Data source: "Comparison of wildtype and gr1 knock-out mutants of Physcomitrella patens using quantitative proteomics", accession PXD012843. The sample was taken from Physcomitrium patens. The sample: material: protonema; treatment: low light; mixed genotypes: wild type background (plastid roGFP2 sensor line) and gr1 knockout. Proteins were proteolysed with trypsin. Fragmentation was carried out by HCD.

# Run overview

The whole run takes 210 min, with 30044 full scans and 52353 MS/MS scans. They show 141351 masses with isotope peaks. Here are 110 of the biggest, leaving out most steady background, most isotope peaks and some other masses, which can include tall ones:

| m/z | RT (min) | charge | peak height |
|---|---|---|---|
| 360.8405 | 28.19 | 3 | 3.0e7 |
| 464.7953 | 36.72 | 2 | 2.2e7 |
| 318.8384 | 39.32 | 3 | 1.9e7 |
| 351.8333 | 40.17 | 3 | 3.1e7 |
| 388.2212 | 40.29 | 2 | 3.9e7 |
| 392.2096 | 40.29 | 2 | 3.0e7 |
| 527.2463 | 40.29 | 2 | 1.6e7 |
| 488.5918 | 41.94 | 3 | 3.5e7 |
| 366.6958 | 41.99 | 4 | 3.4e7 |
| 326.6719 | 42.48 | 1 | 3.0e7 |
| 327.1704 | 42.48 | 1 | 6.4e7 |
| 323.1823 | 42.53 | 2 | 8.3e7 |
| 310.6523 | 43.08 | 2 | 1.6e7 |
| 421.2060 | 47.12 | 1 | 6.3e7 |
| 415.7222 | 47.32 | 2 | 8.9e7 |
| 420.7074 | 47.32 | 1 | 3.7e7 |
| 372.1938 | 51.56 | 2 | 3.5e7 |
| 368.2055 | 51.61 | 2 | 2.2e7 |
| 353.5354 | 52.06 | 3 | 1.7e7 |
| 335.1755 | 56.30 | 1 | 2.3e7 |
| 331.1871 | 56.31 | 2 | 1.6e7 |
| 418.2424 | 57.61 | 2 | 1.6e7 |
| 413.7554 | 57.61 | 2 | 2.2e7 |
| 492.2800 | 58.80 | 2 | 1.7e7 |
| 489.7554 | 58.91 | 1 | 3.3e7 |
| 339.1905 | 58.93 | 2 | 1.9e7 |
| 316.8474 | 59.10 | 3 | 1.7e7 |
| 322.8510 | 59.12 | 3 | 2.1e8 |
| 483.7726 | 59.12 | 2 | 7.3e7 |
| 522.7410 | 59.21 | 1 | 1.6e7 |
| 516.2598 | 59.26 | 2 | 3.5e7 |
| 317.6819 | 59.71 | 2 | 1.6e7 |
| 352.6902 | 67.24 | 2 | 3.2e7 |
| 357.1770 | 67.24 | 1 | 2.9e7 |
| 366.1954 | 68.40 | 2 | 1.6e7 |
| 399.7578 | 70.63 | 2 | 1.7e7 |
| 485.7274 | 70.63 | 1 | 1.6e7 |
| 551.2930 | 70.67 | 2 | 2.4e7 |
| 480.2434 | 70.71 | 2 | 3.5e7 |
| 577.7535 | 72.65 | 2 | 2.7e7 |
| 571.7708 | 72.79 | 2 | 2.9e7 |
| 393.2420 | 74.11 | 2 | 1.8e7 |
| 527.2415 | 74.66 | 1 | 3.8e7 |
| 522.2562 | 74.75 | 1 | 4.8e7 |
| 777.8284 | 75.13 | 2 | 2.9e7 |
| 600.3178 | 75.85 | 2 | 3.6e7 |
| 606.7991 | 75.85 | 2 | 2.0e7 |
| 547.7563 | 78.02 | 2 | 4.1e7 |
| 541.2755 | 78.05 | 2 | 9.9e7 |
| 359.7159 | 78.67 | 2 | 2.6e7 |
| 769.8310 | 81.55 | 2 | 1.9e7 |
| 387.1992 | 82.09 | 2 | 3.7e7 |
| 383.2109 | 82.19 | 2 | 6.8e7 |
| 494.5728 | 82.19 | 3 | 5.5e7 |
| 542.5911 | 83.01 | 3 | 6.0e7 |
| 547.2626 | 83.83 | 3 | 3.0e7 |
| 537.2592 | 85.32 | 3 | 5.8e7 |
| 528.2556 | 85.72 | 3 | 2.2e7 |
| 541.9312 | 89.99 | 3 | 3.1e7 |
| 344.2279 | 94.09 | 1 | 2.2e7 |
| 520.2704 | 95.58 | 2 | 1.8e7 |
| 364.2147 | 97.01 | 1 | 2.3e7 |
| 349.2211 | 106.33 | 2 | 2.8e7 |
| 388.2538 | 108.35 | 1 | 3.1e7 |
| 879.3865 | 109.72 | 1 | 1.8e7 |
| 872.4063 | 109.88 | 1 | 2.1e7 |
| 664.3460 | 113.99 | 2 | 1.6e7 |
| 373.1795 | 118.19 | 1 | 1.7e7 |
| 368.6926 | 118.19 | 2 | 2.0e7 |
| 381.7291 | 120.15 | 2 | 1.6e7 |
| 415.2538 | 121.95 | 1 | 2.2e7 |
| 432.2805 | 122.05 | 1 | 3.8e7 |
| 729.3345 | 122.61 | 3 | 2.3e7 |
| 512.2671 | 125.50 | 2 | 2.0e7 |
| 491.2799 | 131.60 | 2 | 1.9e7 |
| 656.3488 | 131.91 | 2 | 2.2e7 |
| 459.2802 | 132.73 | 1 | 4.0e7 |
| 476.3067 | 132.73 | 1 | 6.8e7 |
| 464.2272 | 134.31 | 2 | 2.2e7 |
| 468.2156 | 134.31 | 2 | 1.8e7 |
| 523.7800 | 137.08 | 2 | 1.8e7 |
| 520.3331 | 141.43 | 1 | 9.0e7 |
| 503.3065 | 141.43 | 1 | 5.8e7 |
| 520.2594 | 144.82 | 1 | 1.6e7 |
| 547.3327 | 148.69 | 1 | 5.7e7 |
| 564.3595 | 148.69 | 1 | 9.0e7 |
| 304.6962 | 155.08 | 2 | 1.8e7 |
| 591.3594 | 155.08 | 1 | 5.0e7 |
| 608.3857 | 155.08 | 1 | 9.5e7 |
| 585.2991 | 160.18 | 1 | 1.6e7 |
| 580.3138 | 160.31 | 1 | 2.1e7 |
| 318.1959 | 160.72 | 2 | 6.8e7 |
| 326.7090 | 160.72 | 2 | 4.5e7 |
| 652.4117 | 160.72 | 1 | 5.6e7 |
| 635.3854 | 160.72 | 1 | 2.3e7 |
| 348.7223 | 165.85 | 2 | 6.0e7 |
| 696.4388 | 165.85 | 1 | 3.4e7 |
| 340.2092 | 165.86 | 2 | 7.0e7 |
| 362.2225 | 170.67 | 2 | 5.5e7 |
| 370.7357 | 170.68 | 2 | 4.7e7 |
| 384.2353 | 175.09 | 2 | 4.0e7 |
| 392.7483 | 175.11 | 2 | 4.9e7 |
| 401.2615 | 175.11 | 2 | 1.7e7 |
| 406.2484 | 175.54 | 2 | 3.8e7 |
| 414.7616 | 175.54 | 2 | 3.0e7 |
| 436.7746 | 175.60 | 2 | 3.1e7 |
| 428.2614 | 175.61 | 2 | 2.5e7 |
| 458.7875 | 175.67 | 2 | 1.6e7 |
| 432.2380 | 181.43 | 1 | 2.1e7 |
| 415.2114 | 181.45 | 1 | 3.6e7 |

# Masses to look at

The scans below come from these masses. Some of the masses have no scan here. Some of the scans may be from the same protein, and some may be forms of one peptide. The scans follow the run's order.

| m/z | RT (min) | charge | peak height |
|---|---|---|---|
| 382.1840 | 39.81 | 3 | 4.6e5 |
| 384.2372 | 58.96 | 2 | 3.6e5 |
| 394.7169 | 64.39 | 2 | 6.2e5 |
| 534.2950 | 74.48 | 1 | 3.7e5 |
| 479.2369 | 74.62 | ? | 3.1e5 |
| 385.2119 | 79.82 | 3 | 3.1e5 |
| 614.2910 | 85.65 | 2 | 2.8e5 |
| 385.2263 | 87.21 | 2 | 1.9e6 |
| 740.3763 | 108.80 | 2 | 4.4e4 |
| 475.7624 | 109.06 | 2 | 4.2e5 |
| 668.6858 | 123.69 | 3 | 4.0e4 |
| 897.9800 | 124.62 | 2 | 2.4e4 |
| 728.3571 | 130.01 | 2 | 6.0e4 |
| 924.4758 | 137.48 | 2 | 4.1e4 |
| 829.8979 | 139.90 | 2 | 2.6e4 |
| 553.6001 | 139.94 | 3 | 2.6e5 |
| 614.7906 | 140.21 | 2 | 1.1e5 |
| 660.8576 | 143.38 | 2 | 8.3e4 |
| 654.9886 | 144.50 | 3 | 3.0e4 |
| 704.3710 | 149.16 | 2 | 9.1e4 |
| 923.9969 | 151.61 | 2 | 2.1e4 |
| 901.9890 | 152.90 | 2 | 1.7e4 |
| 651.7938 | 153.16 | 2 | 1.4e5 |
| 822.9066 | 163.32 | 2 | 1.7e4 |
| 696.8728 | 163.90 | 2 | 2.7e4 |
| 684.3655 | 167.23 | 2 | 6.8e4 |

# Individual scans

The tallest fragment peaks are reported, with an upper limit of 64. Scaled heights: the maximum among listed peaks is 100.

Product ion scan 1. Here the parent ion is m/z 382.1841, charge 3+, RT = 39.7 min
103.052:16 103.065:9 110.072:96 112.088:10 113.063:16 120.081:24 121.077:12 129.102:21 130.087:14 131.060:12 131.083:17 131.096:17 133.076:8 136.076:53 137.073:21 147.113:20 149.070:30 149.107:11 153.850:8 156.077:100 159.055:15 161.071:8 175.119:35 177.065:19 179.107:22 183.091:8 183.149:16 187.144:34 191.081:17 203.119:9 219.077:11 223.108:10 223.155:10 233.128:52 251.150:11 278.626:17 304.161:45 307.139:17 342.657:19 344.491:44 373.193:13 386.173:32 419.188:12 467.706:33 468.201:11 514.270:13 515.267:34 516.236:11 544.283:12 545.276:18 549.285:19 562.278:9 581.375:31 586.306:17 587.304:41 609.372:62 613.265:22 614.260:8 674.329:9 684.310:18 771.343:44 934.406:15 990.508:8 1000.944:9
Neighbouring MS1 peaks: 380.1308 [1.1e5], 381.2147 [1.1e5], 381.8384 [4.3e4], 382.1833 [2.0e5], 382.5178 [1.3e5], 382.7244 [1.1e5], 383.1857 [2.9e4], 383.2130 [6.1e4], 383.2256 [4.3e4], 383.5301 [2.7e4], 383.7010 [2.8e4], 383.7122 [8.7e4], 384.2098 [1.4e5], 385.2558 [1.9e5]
Explained peaks: 175.119 is y1; 304.161 is y2; 419.188 is y3; 278.626 is y4++; 613.265 is y5; 307.139 is y5++; 684.310 is y6; 342.657 is y6++; 771.343 is y7; 386.173 is y7++; 934.406 is y8; 467.706 is y8++; 516.236 is y9++; 344.491 is y9+++; 514.270 is b5-H2O; 183.149 is a2; 110.072 is imm(H); 112.088 is imm(R-NH3); 136.076 is imm(Y)
What it could be:
#1 LPYSAGHDER | 99%

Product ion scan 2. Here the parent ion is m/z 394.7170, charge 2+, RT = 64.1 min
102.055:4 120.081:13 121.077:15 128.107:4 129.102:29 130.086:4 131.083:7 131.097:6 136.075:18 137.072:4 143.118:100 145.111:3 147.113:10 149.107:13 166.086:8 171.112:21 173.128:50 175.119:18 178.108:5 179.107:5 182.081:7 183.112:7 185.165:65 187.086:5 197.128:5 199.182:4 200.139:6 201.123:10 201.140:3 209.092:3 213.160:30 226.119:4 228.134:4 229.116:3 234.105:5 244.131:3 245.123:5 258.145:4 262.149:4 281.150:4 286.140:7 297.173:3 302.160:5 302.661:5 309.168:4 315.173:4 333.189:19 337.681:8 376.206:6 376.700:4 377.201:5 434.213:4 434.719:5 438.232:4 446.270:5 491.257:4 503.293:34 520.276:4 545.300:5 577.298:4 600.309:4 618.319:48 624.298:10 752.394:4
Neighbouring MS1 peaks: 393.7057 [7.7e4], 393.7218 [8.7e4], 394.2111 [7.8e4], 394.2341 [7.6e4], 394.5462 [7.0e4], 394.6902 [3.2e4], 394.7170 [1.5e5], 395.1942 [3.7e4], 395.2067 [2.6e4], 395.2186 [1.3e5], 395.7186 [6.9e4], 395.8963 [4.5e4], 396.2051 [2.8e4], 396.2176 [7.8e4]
Explained peaks: 147.113 is y1; 333.189 is y2; 446.270 is y3; 503.293 is y4; 618.319 is y5; 171.112 is b2; 286.140 is b3; 129.102 is y1-H2O; 130.086 is y1-NH3; 600.309 is y5-H2O; 438.232 is b5-H2O; 624.298 is b6-H2O; 143.118 is a2; 258.145 is a3
What it could be:
#1 GLDGLWK | 85%
#2 anything else | 15%

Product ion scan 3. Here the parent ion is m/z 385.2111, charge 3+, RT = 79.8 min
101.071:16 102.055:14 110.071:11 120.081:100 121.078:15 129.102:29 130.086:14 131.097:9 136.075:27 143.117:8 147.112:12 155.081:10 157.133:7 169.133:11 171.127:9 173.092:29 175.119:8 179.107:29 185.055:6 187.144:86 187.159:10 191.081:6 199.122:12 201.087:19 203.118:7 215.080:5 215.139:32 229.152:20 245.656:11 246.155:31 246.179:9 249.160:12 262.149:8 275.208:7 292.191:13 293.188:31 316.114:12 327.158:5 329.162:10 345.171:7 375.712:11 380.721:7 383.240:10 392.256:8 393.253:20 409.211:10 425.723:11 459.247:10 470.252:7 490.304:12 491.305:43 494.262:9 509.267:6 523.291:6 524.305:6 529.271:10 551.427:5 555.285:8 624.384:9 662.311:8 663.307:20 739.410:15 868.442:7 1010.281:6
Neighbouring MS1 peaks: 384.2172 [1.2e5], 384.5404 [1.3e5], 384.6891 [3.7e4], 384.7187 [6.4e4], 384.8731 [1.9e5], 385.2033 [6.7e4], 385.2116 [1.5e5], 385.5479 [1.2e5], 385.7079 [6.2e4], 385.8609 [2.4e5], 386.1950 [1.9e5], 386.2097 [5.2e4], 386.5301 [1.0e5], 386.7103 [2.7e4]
Explained peaks: 147.112 is y1; 246.179 is y2; 383.240 is y3; 624.384 is y5; 739.410 is y6; 868.442 is y7; 470.252 is y8++; 215.139 is b2; 129.102 is y1-H2O; 130.086 is y1-NH3; 229.152 is y2-NH3; 425.723 is y7-H2O++; 187.144 is a2; 316.114 is int. AED; 101.071 is imm(Q); 102.055 is imm(E); 110.071 is imm(H)
What it could be:
#1 TLAEDLQHVK | 99%

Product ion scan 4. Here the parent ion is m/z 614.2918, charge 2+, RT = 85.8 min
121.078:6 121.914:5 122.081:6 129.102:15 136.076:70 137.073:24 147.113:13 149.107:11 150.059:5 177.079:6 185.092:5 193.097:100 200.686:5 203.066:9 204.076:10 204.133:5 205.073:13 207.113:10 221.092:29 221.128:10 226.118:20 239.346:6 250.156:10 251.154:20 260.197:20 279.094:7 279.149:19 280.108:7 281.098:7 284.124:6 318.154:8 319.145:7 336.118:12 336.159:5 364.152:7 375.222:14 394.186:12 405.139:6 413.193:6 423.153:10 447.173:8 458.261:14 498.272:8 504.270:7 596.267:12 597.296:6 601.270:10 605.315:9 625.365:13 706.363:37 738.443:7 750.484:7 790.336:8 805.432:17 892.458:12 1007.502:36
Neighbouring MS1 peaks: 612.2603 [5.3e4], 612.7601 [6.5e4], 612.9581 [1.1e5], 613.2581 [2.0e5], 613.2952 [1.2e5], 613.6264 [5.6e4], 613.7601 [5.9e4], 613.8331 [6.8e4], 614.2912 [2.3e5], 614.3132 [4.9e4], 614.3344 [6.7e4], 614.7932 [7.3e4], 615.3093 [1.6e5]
Explained peaks: 147.113 is y1; 260.197 is y2; 375.222 is y3; 504.270 is y4; 605.315 is y5; 706.363 is y6; 805.432 is y7; 892.458 is y8; 1007.502 is y9; 221.092 is b2; 336.118 is b3; 423.153 is b4; 129.102 is y1-H2O; 405.139 is b4-H2O; 193.097 is a2; 203.066 is int. DS; 447.173 is int. TTED; 136.076 is imm(Y)
What it could be:
#1 GYDSVTTEDLK | 99%

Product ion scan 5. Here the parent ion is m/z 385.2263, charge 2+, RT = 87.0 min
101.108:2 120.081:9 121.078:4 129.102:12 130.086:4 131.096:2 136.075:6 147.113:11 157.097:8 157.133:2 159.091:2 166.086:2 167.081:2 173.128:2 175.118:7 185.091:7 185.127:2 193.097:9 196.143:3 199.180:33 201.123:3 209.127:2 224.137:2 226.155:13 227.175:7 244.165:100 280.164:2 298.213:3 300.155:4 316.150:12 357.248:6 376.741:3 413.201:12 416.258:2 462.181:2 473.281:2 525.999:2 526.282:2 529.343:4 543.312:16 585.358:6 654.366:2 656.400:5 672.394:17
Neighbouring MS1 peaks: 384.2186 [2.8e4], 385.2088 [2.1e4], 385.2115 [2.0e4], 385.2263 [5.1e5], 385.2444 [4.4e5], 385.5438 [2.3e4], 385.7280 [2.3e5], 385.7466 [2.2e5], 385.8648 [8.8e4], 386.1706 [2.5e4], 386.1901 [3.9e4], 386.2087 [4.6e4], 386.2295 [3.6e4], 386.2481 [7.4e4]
Explained peaks: 147.113 is y1; 244.165 is y2; 357.248 is y3; 585.358 is y5; 672.394 is y6; 185.091 is b2; 413.201 is b4; 526.282 is b5; 129.102 is y1-H2O; 130.086 is y1-NH3; 226.155 is y2-H2O; 167.081 is b2-H2O; 280.164 is b3-H2O; 157.097 is a2; 173.128 is int. SL-CO; 201.123 is int. SL; 316.150 is int. SLD; 101.108 is imm(K)
What it could be:
#1 PSLDLPK | 80%
#2 anything else | 20%

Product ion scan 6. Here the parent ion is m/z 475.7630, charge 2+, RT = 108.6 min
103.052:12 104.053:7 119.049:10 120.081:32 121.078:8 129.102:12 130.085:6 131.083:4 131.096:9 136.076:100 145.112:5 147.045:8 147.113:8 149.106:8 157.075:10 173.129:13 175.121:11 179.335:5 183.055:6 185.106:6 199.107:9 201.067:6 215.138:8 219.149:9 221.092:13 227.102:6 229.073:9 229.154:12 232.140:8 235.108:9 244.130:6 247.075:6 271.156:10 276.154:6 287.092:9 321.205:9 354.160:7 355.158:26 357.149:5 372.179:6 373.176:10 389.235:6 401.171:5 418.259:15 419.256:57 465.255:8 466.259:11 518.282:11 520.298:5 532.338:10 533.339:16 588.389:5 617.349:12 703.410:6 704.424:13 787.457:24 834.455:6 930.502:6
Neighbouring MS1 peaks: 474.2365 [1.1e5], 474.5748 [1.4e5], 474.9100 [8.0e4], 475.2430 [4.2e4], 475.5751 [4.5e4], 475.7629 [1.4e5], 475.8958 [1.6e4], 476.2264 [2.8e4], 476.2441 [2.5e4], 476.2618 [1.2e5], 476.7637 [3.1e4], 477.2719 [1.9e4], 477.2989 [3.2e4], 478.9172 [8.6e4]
Explained peaks: 147.113 is y1; 276.154 is y2; 389.235 is y3; 518.282 is y4; 617.349 is y5; 787.457 is y7; 221.092 is b2; 129.102 is y1-H2O; 130.085 is y1-NH3; 372.179 is int. ELE; 136.076 is imm(Y)
What it could be:
#1 YGLVELEK | 99%

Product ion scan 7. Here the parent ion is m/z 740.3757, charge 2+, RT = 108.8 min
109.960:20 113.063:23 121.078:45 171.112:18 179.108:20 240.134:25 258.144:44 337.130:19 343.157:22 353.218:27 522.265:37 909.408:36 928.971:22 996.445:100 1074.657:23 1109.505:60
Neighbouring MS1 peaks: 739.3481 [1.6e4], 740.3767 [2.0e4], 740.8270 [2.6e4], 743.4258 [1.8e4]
Explained peaks: 522.265 is y4; 909.408 is y9; 996.445 is y10; 1109.505 is y11; 171.112 is b2; 258.144 is b3; 240.134 is b3-H2O; 353.218 is b4-H2O
What it could be:
#1 IGSILSGGGSEPSYR | 90%

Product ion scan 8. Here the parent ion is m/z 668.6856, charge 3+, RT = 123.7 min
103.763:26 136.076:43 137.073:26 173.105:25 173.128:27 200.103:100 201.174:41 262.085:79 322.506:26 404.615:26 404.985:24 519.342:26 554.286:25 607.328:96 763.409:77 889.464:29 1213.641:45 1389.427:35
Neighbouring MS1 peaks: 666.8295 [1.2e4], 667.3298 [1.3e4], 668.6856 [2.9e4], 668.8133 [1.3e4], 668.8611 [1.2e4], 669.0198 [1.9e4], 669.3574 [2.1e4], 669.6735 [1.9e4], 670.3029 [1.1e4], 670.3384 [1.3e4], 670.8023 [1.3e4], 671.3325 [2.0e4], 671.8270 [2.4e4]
Explained peaks: 889.464 is y7; 1213.641 is y10; 607.328 is y10++; 200.103 is b2; 136.076 is imm(Y)
What it could be:
#1 AQLSIYDPQVTEDQIKR | 60%
#2 anything else | 40%

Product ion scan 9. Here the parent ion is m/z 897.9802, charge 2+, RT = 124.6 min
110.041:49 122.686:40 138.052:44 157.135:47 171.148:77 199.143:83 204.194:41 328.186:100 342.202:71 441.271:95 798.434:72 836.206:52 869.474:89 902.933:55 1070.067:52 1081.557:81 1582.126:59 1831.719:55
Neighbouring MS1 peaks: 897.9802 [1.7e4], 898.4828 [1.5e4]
Explained peaks: 798.434 is y7; 869.474 is y8; 1081.557 is y10; 199.143 is b2; 328.186 is b3; 441.271 is b4; 171.148 is a2; 342.202 is int. VEL
What it could be:
#1 VVELVSSPDAPPESIQK | 90%

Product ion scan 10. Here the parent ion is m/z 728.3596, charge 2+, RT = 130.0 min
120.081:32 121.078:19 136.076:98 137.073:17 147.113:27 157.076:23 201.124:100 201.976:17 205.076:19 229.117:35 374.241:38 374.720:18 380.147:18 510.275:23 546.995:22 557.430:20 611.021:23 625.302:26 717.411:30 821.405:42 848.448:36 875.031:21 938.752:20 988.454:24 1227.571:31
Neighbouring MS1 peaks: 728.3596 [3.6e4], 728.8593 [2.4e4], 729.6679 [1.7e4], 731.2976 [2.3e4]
Explained peaks: 147.113 is y1; 374.241 is y3; 717.411 is y6; 848.448 is y7; 1227.571 is y10; 229.117 is b2; 201.124 is a2; 136.076 is imm(Y)
What it could be:
#1 EVYDTMETIVQK | 90%

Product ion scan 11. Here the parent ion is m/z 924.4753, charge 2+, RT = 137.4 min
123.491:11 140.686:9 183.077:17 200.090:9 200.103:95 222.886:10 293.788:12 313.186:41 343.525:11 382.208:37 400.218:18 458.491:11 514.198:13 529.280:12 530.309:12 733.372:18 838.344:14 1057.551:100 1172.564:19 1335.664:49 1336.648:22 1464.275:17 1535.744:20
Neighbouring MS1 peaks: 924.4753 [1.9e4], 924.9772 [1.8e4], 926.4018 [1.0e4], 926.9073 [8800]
Explained peaks: 733.372 is y6; 1057.551 is y9; 529.280 is y9++; 1172.564 is y10; 1535.744 is y13; 200.103 is b2; 313.186 is b3; 400.218 is b4; 183.077 is b2-NH3; 382.208 is b4-H2O
What it could be:
#1 AQLSIYDPQVTEDQIK | 90%

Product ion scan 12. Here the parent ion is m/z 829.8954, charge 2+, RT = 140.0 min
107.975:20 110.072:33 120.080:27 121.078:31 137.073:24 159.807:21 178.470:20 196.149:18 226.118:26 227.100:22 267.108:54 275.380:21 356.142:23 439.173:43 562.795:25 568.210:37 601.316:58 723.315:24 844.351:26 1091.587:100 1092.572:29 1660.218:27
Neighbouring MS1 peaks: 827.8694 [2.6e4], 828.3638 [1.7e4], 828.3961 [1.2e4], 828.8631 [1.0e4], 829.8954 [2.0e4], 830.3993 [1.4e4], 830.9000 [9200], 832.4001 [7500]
Explained peaks: 601.316 is y5; 1091.587 is y9; 439.173 is b3; 568.210 is b4; 227.100 is int. EP; 267.108 is int. HE; 110.072 is imm(H); 120.080 is imm(F)
What it could be:
#1 WDHEPFFVPEEVK | 90%

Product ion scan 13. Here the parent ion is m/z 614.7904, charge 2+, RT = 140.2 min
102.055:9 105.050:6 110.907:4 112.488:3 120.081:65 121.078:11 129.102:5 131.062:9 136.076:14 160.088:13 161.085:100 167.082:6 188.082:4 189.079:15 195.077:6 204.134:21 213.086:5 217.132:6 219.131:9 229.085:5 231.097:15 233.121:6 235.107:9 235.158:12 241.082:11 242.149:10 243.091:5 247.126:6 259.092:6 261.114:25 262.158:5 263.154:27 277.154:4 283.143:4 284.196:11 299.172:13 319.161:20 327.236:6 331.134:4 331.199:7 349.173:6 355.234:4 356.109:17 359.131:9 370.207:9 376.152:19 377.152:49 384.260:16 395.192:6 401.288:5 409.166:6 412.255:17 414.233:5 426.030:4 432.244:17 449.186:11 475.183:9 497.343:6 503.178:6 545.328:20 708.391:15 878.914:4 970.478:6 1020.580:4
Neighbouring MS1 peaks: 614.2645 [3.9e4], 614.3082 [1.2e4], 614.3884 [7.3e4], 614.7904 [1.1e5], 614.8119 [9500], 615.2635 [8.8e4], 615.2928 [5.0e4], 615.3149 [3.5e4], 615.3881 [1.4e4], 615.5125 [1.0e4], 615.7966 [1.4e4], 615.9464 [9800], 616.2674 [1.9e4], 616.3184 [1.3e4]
Explained peaks: 204.134 is y2; 319.161 is y3; 432.244 is y4; 545.328 is y5; 708.391 is y6; 970.478 is y8; 259.092 is b2; 129.102 is y1-H2O; 414.233 is y4-H2O; 241.082 is b2-H2O; 356.109 is b3-H2O; 503.178 is b4-H2O; 102.055 is a1; 231.097 is a2; 120.081 is imm(F); 136.076 is imm(Y)
What it could be:
#1 EEDFYLLDGK | 99%

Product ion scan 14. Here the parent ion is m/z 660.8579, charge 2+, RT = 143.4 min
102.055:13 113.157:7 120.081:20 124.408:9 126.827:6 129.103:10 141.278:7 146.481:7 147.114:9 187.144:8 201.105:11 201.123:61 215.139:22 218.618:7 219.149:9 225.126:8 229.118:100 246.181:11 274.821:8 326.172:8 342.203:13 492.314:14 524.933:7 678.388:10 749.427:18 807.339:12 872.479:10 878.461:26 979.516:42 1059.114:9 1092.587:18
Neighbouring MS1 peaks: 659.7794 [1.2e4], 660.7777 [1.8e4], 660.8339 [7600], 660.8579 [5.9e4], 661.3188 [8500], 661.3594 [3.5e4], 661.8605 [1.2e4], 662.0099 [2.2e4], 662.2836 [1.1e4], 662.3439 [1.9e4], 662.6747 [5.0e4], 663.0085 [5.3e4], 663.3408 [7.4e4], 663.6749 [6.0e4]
Explained peaks: 147.114 is y1; 246.181 is y2; 492.314 is y4; 678.388 is y6; 749.427 is y7; 878.461 is y8; 979.516 is y9; 1092.587 is y10; 229.118 is b2; 342.203 is b3; 129.103 is y1-H2O; 201.123 is a2; 187.144 is int. LT-CO; 215.139 is int. LT; 102.055 is imm(E); 120.081 is imm(F)
What it could be:
#1 VELTEAADFVVK | 99%

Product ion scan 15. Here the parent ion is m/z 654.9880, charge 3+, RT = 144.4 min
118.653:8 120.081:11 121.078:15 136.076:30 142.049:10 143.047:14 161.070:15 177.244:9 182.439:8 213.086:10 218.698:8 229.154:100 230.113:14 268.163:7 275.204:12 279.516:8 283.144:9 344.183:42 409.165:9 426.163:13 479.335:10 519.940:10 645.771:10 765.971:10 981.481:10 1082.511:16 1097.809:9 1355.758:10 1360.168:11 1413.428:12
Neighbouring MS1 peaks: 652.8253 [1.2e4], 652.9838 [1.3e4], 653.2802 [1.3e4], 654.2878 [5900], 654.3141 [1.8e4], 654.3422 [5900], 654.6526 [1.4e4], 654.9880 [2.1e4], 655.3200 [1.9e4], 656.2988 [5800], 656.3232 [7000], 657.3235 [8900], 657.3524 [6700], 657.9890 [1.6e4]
Explained peaks: 275.204 is y2; 1082.511 is y8; 981.481 is b9; 120.081 is imm(F)
What it could be:
#1 DAHGIC[Carbamidomethyl]IITEWDEFKK picked at isotope +1 | 60%
#2 anything else | 40%

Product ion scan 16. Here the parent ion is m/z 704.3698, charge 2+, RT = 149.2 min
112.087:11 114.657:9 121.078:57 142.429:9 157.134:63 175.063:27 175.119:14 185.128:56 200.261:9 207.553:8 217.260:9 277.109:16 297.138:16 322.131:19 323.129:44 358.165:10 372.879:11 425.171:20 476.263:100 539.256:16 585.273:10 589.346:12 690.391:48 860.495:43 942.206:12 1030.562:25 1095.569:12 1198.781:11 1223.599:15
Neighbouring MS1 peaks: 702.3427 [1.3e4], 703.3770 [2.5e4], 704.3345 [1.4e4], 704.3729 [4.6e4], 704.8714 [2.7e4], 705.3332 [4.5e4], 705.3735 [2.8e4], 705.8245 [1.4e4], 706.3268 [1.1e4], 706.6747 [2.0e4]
Explained peaks: 175.119 is y1; 476.263 is y4; 589.346 is y5; 690.391 is y6; 860.495 is y8; 1223.599 is y11; 185.128 is b2; 1030.562 is y10-CH4SO; 157.134 is a2; 112.087 is imm(R-NH3)
What it could be:
#1 ALESM[Oxidation]GLTLPFGR | 99%

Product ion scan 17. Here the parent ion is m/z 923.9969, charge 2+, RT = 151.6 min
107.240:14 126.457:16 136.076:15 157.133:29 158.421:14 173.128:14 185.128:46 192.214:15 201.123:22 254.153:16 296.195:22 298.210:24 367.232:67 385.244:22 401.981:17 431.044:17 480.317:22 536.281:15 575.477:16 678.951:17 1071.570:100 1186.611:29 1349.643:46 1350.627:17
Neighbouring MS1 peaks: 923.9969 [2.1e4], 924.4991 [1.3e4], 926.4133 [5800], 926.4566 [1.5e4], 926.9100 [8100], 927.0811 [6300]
Explained peaks: 1071.570 is y9; 536.281 is y9++; 1186.611 is y10; 1349.643 is y11; 185.128 is b2; 298.210 is b3; 385.244 is b4; 367.232 is b4-H2O; 480.317 is b5-H2O; 157.133 is a2; 173.128 is int. LS-CO; 201.123 is int. LS; 136.076 is imm(Y)
What it could be:
#1 ALLSIYDPQVTEEQIK | 90%

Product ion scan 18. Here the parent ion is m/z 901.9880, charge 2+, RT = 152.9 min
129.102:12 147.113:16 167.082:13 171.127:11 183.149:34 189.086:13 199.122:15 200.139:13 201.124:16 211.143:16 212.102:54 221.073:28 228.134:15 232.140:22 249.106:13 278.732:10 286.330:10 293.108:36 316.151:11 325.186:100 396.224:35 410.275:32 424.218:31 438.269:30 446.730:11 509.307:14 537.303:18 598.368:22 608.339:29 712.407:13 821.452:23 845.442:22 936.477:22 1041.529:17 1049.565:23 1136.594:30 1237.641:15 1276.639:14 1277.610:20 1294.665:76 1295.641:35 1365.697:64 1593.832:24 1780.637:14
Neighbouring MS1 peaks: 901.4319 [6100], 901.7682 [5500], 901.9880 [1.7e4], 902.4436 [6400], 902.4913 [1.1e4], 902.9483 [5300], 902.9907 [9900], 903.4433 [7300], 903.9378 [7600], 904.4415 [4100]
Explained peaks: 147.113 is y1; 424.218 is y4; 537.303 is y5; 608.339 is y6; 821.452 is y8; 936.477 is y9; 1049.565 is y10; 1136.594 is y11; 1237.641 is y12; 1294.665 is y13; 1365.697 is y14; 845.442 is y17++; 211.143 is b2; 325.186 is b3; 438.269 is b4; 509.307 is b5; 129.102 is y1-H2O; 1276.639 is y13-H2O; 183.149 is a2; 410.275 is a4; 189.086 is int. TS; 200.139 is int. NL-CO; 201.124 is int. SI; 212.102 is int. PN; 228.134 is int. NL; 316.151 is int. SID; 396.224 is int. PNLA
What it could be:
#1 LPNLAGTSIDNVALGGYK | 99%

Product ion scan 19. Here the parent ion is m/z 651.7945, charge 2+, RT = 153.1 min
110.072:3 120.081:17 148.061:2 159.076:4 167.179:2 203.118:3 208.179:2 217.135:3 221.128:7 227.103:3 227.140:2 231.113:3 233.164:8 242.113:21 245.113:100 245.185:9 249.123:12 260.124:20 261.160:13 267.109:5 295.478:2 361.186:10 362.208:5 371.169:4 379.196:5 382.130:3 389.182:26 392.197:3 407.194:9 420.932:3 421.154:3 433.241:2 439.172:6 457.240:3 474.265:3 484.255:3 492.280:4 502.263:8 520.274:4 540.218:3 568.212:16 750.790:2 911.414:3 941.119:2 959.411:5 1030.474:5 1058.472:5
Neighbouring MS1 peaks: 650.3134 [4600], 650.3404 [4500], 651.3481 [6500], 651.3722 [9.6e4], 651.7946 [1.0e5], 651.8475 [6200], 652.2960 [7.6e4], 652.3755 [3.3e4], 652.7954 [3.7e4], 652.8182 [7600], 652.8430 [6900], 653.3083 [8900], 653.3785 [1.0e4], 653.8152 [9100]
Against scan 12, this peptide measures about 356.20 Da lighter. The peaks in common include scan 12's b3 and b4. Shifted by that mass: that scan's y5 to 245.113 (y2 here).
Explained peaks: 148.061 is y1; 245.113 is y2; 439.172 is b3; 568.212 is b4; 959.411 is b7; 1058.472 is b8; 227.103 is y2-H2O; 540.218 is a4; 1030.474 is a8; 267.109 is int. HE; 392.197 is int. PFF; 110.072 is imm(H); 120.081 is imm(F)
What it could be:
#1 WDHEPFFVPE | 99%

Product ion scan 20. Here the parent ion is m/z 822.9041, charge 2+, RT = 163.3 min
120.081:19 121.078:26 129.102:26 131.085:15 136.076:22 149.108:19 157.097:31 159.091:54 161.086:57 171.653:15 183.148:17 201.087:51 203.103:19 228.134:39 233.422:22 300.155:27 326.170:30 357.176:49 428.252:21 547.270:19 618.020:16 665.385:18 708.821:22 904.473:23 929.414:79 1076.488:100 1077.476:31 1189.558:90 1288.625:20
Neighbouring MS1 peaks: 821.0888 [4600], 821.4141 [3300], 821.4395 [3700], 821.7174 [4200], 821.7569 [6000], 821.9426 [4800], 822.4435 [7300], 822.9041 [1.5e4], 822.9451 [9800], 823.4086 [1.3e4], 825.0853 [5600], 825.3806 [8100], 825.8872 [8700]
Explained peaks: 929.414 is y8; 1076.488 is y9; 1189.558 is y10; 1288.625 is y11; 157.097 is b2; 228.134 is b3; 357.176 is b4; 129.102 is a2; 201.087 is int. AE; 300.155 is int. VAE; 120.081 is imm(F); 136.076 is imm(Y)
What it could be:
#1 GVAEVLFGNYEFSGR | 90%

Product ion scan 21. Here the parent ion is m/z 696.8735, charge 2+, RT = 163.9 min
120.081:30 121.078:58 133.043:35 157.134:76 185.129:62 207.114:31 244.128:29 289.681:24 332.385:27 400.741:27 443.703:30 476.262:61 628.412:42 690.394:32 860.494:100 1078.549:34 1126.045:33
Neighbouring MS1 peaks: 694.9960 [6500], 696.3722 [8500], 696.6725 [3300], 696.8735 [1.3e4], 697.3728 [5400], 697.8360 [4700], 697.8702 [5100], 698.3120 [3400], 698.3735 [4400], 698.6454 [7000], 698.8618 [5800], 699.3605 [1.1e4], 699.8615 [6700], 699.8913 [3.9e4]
Explained peaks: 476.262 is y4; 690.394 is y6; 860.494 is y8; 185.129 is b2; 157.134 is a2; 120.081 is imm(F)
What it could be:
#1 ALESMGLTLPFGR picked at isotope +1 | 90%

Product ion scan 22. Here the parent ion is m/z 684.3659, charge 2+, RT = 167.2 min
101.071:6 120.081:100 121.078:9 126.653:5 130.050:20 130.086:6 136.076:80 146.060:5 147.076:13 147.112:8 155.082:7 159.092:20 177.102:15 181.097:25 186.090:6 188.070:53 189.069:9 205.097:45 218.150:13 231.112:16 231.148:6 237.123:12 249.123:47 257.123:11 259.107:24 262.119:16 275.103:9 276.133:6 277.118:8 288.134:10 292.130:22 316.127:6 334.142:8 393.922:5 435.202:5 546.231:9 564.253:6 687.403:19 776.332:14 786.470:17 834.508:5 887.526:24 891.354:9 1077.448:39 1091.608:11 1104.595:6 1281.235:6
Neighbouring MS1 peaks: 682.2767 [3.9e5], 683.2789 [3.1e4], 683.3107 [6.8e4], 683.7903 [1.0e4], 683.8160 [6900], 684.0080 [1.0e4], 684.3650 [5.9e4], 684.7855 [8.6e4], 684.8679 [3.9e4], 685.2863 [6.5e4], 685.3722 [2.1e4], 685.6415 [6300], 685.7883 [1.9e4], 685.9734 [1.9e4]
Explained peaks: 147.112 is y1; 218.150 is y2; 687.403 is y6; 786.470 is y7; 887.526 is y8; 1091.608 is y10; 277.118 is b2; 334.142 is b3; 130.086 is y1-NH3; 259.107 is b2-H2O; 316.127 is b3-H2O; 249.123 is a2; 120.081 is imm(F)
What it could be:
#1 EFGFTVENLLAK | 99%

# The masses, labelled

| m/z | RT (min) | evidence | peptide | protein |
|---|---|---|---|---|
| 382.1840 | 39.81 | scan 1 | LPYSAGHDER | Serpin domain-containing protein (A0A2K1JUA8) |
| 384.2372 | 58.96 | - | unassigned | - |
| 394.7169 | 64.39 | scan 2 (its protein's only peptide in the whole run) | GLDGLWK | XS domain-containing protein (A0A2K1KEJ9) (rests on one peptide) |
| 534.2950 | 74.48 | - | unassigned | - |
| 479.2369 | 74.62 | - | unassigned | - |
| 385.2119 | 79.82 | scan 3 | TLAEDLQHVK | Serpin domain-containing protein (A0A2K1JUA8) |
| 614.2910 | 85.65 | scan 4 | GYDSVTTEDLK | transketolase (A0A2K1KHY8) |
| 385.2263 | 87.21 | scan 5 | PSLDLPK (uncertain) | - |
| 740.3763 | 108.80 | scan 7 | IGSILSGGGSEPSYR | beta-glucosidase (A0A2K1KDT4) |
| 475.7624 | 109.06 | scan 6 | YGLVELEK | Serpin domain-containing protein (A0A2K1JUA8) |
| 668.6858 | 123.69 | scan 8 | AQLSIYDPQVTEDQIKR (uncertain) | UDP-glucose 6-dehydrogenase (A9S5J4), if the peptide is right |
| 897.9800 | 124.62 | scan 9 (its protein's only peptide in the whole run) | VVELVSSPDAPPESIQK | NAD(P)-binding domain-containing protein (A9S7D1) (rests on one peptide) |
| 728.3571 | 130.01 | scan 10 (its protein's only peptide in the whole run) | EVYDTMETIVQK | heme oxygenase (biliverdin-producing) (A9T3A8) (rests on one peptide) |
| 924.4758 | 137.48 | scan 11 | AQLSIYDPQVTEDQIK | UDP-glucose 6-dehydrogenase (A9S5J4) |
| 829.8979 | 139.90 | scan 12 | WDHEPFFVPEEVK | transketolase (A0A2K1KHY8) |
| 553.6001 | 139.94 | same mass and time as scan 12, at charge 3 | WDHEPFFVPEEVK | transketolase (A0A2K1KHY8) |
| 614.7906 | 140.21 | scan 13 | EEDFYLLDGK | Serpin domain-containing protein (A0A2K1JUA8) |
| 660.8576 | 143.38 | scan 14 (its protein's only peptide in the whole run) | VELTEAADFVVK | Single-stranded DNA binding protein Ssb-like OB fold domain-containing protein (A9TST7) (rests on one peptide) |
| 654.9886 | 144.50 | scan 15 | DAHGIC[Carbamidomethyl]IITEWDEFKK picked at isotope +1 (uncertain) | UDP-glucose 6-dehydrogenase (A9S5J4), if the peptide is right |
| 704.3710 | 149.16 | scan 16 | ALESM[Oxidation]GLTLPFGR | Serpin domain-containing protein (A0A2K1JUA8) |
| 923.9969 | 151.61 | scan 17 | ALLSIYDPQVTEEQIK | a variant or close relative of UDP-glucose 6-dehydrogenase (A9S5J4) |
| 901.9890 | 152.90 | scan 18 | LPNLAGTSIDNVALGGYK | transketolase (A0A2K1KHY8) |
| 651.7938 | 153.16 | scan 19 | WDHEPFFVPE | transketolase (A0A2K1KHY8) |
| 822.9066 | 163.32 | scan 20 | GVAEVLFGNYEFSGR | beta-glucosidase (A0A2K1KDT4) |
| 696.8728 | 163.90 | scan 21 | ALESMGLTLPFGR picked at isotope +1 | Serpin domain-containing protein (A0A2K1JUA8) |
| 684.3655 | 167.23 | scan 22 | EFGFTVENLLAK | transketolase (A0A2K1KHY8) |

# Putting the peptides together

- Scans 1, 3, 6, 13, 16 and 21: 5 peptides of Serpin domain-containing protein (PHYPA_014885, A0A2K1JUA8). These scans cover residues 240-249, 275-284, 297-304, 310-319 and 343-355 of its 445 residues.
- Scans 4, 12, 18, 19 and 22: 5 peptides of transketolase (LOC112282252, A0A2K1KHY8). These scans cover residues 164-174, 366-378, 609-626 and 733-744 of its 751 residues.
- Scans 7 and 20: 2 peptides of beta-glucosidase (LOC112284018, A0A2K1KDT4). These scans cover residues 77-91 and 577-591 of its 629 residues.
- Scans 11 and 17: 2 peptides of UDP-glucose 6-dehydrogenase (LOC112275958, A9S5J4) or of its close relatives. Scans 8 and 15 may belong here too.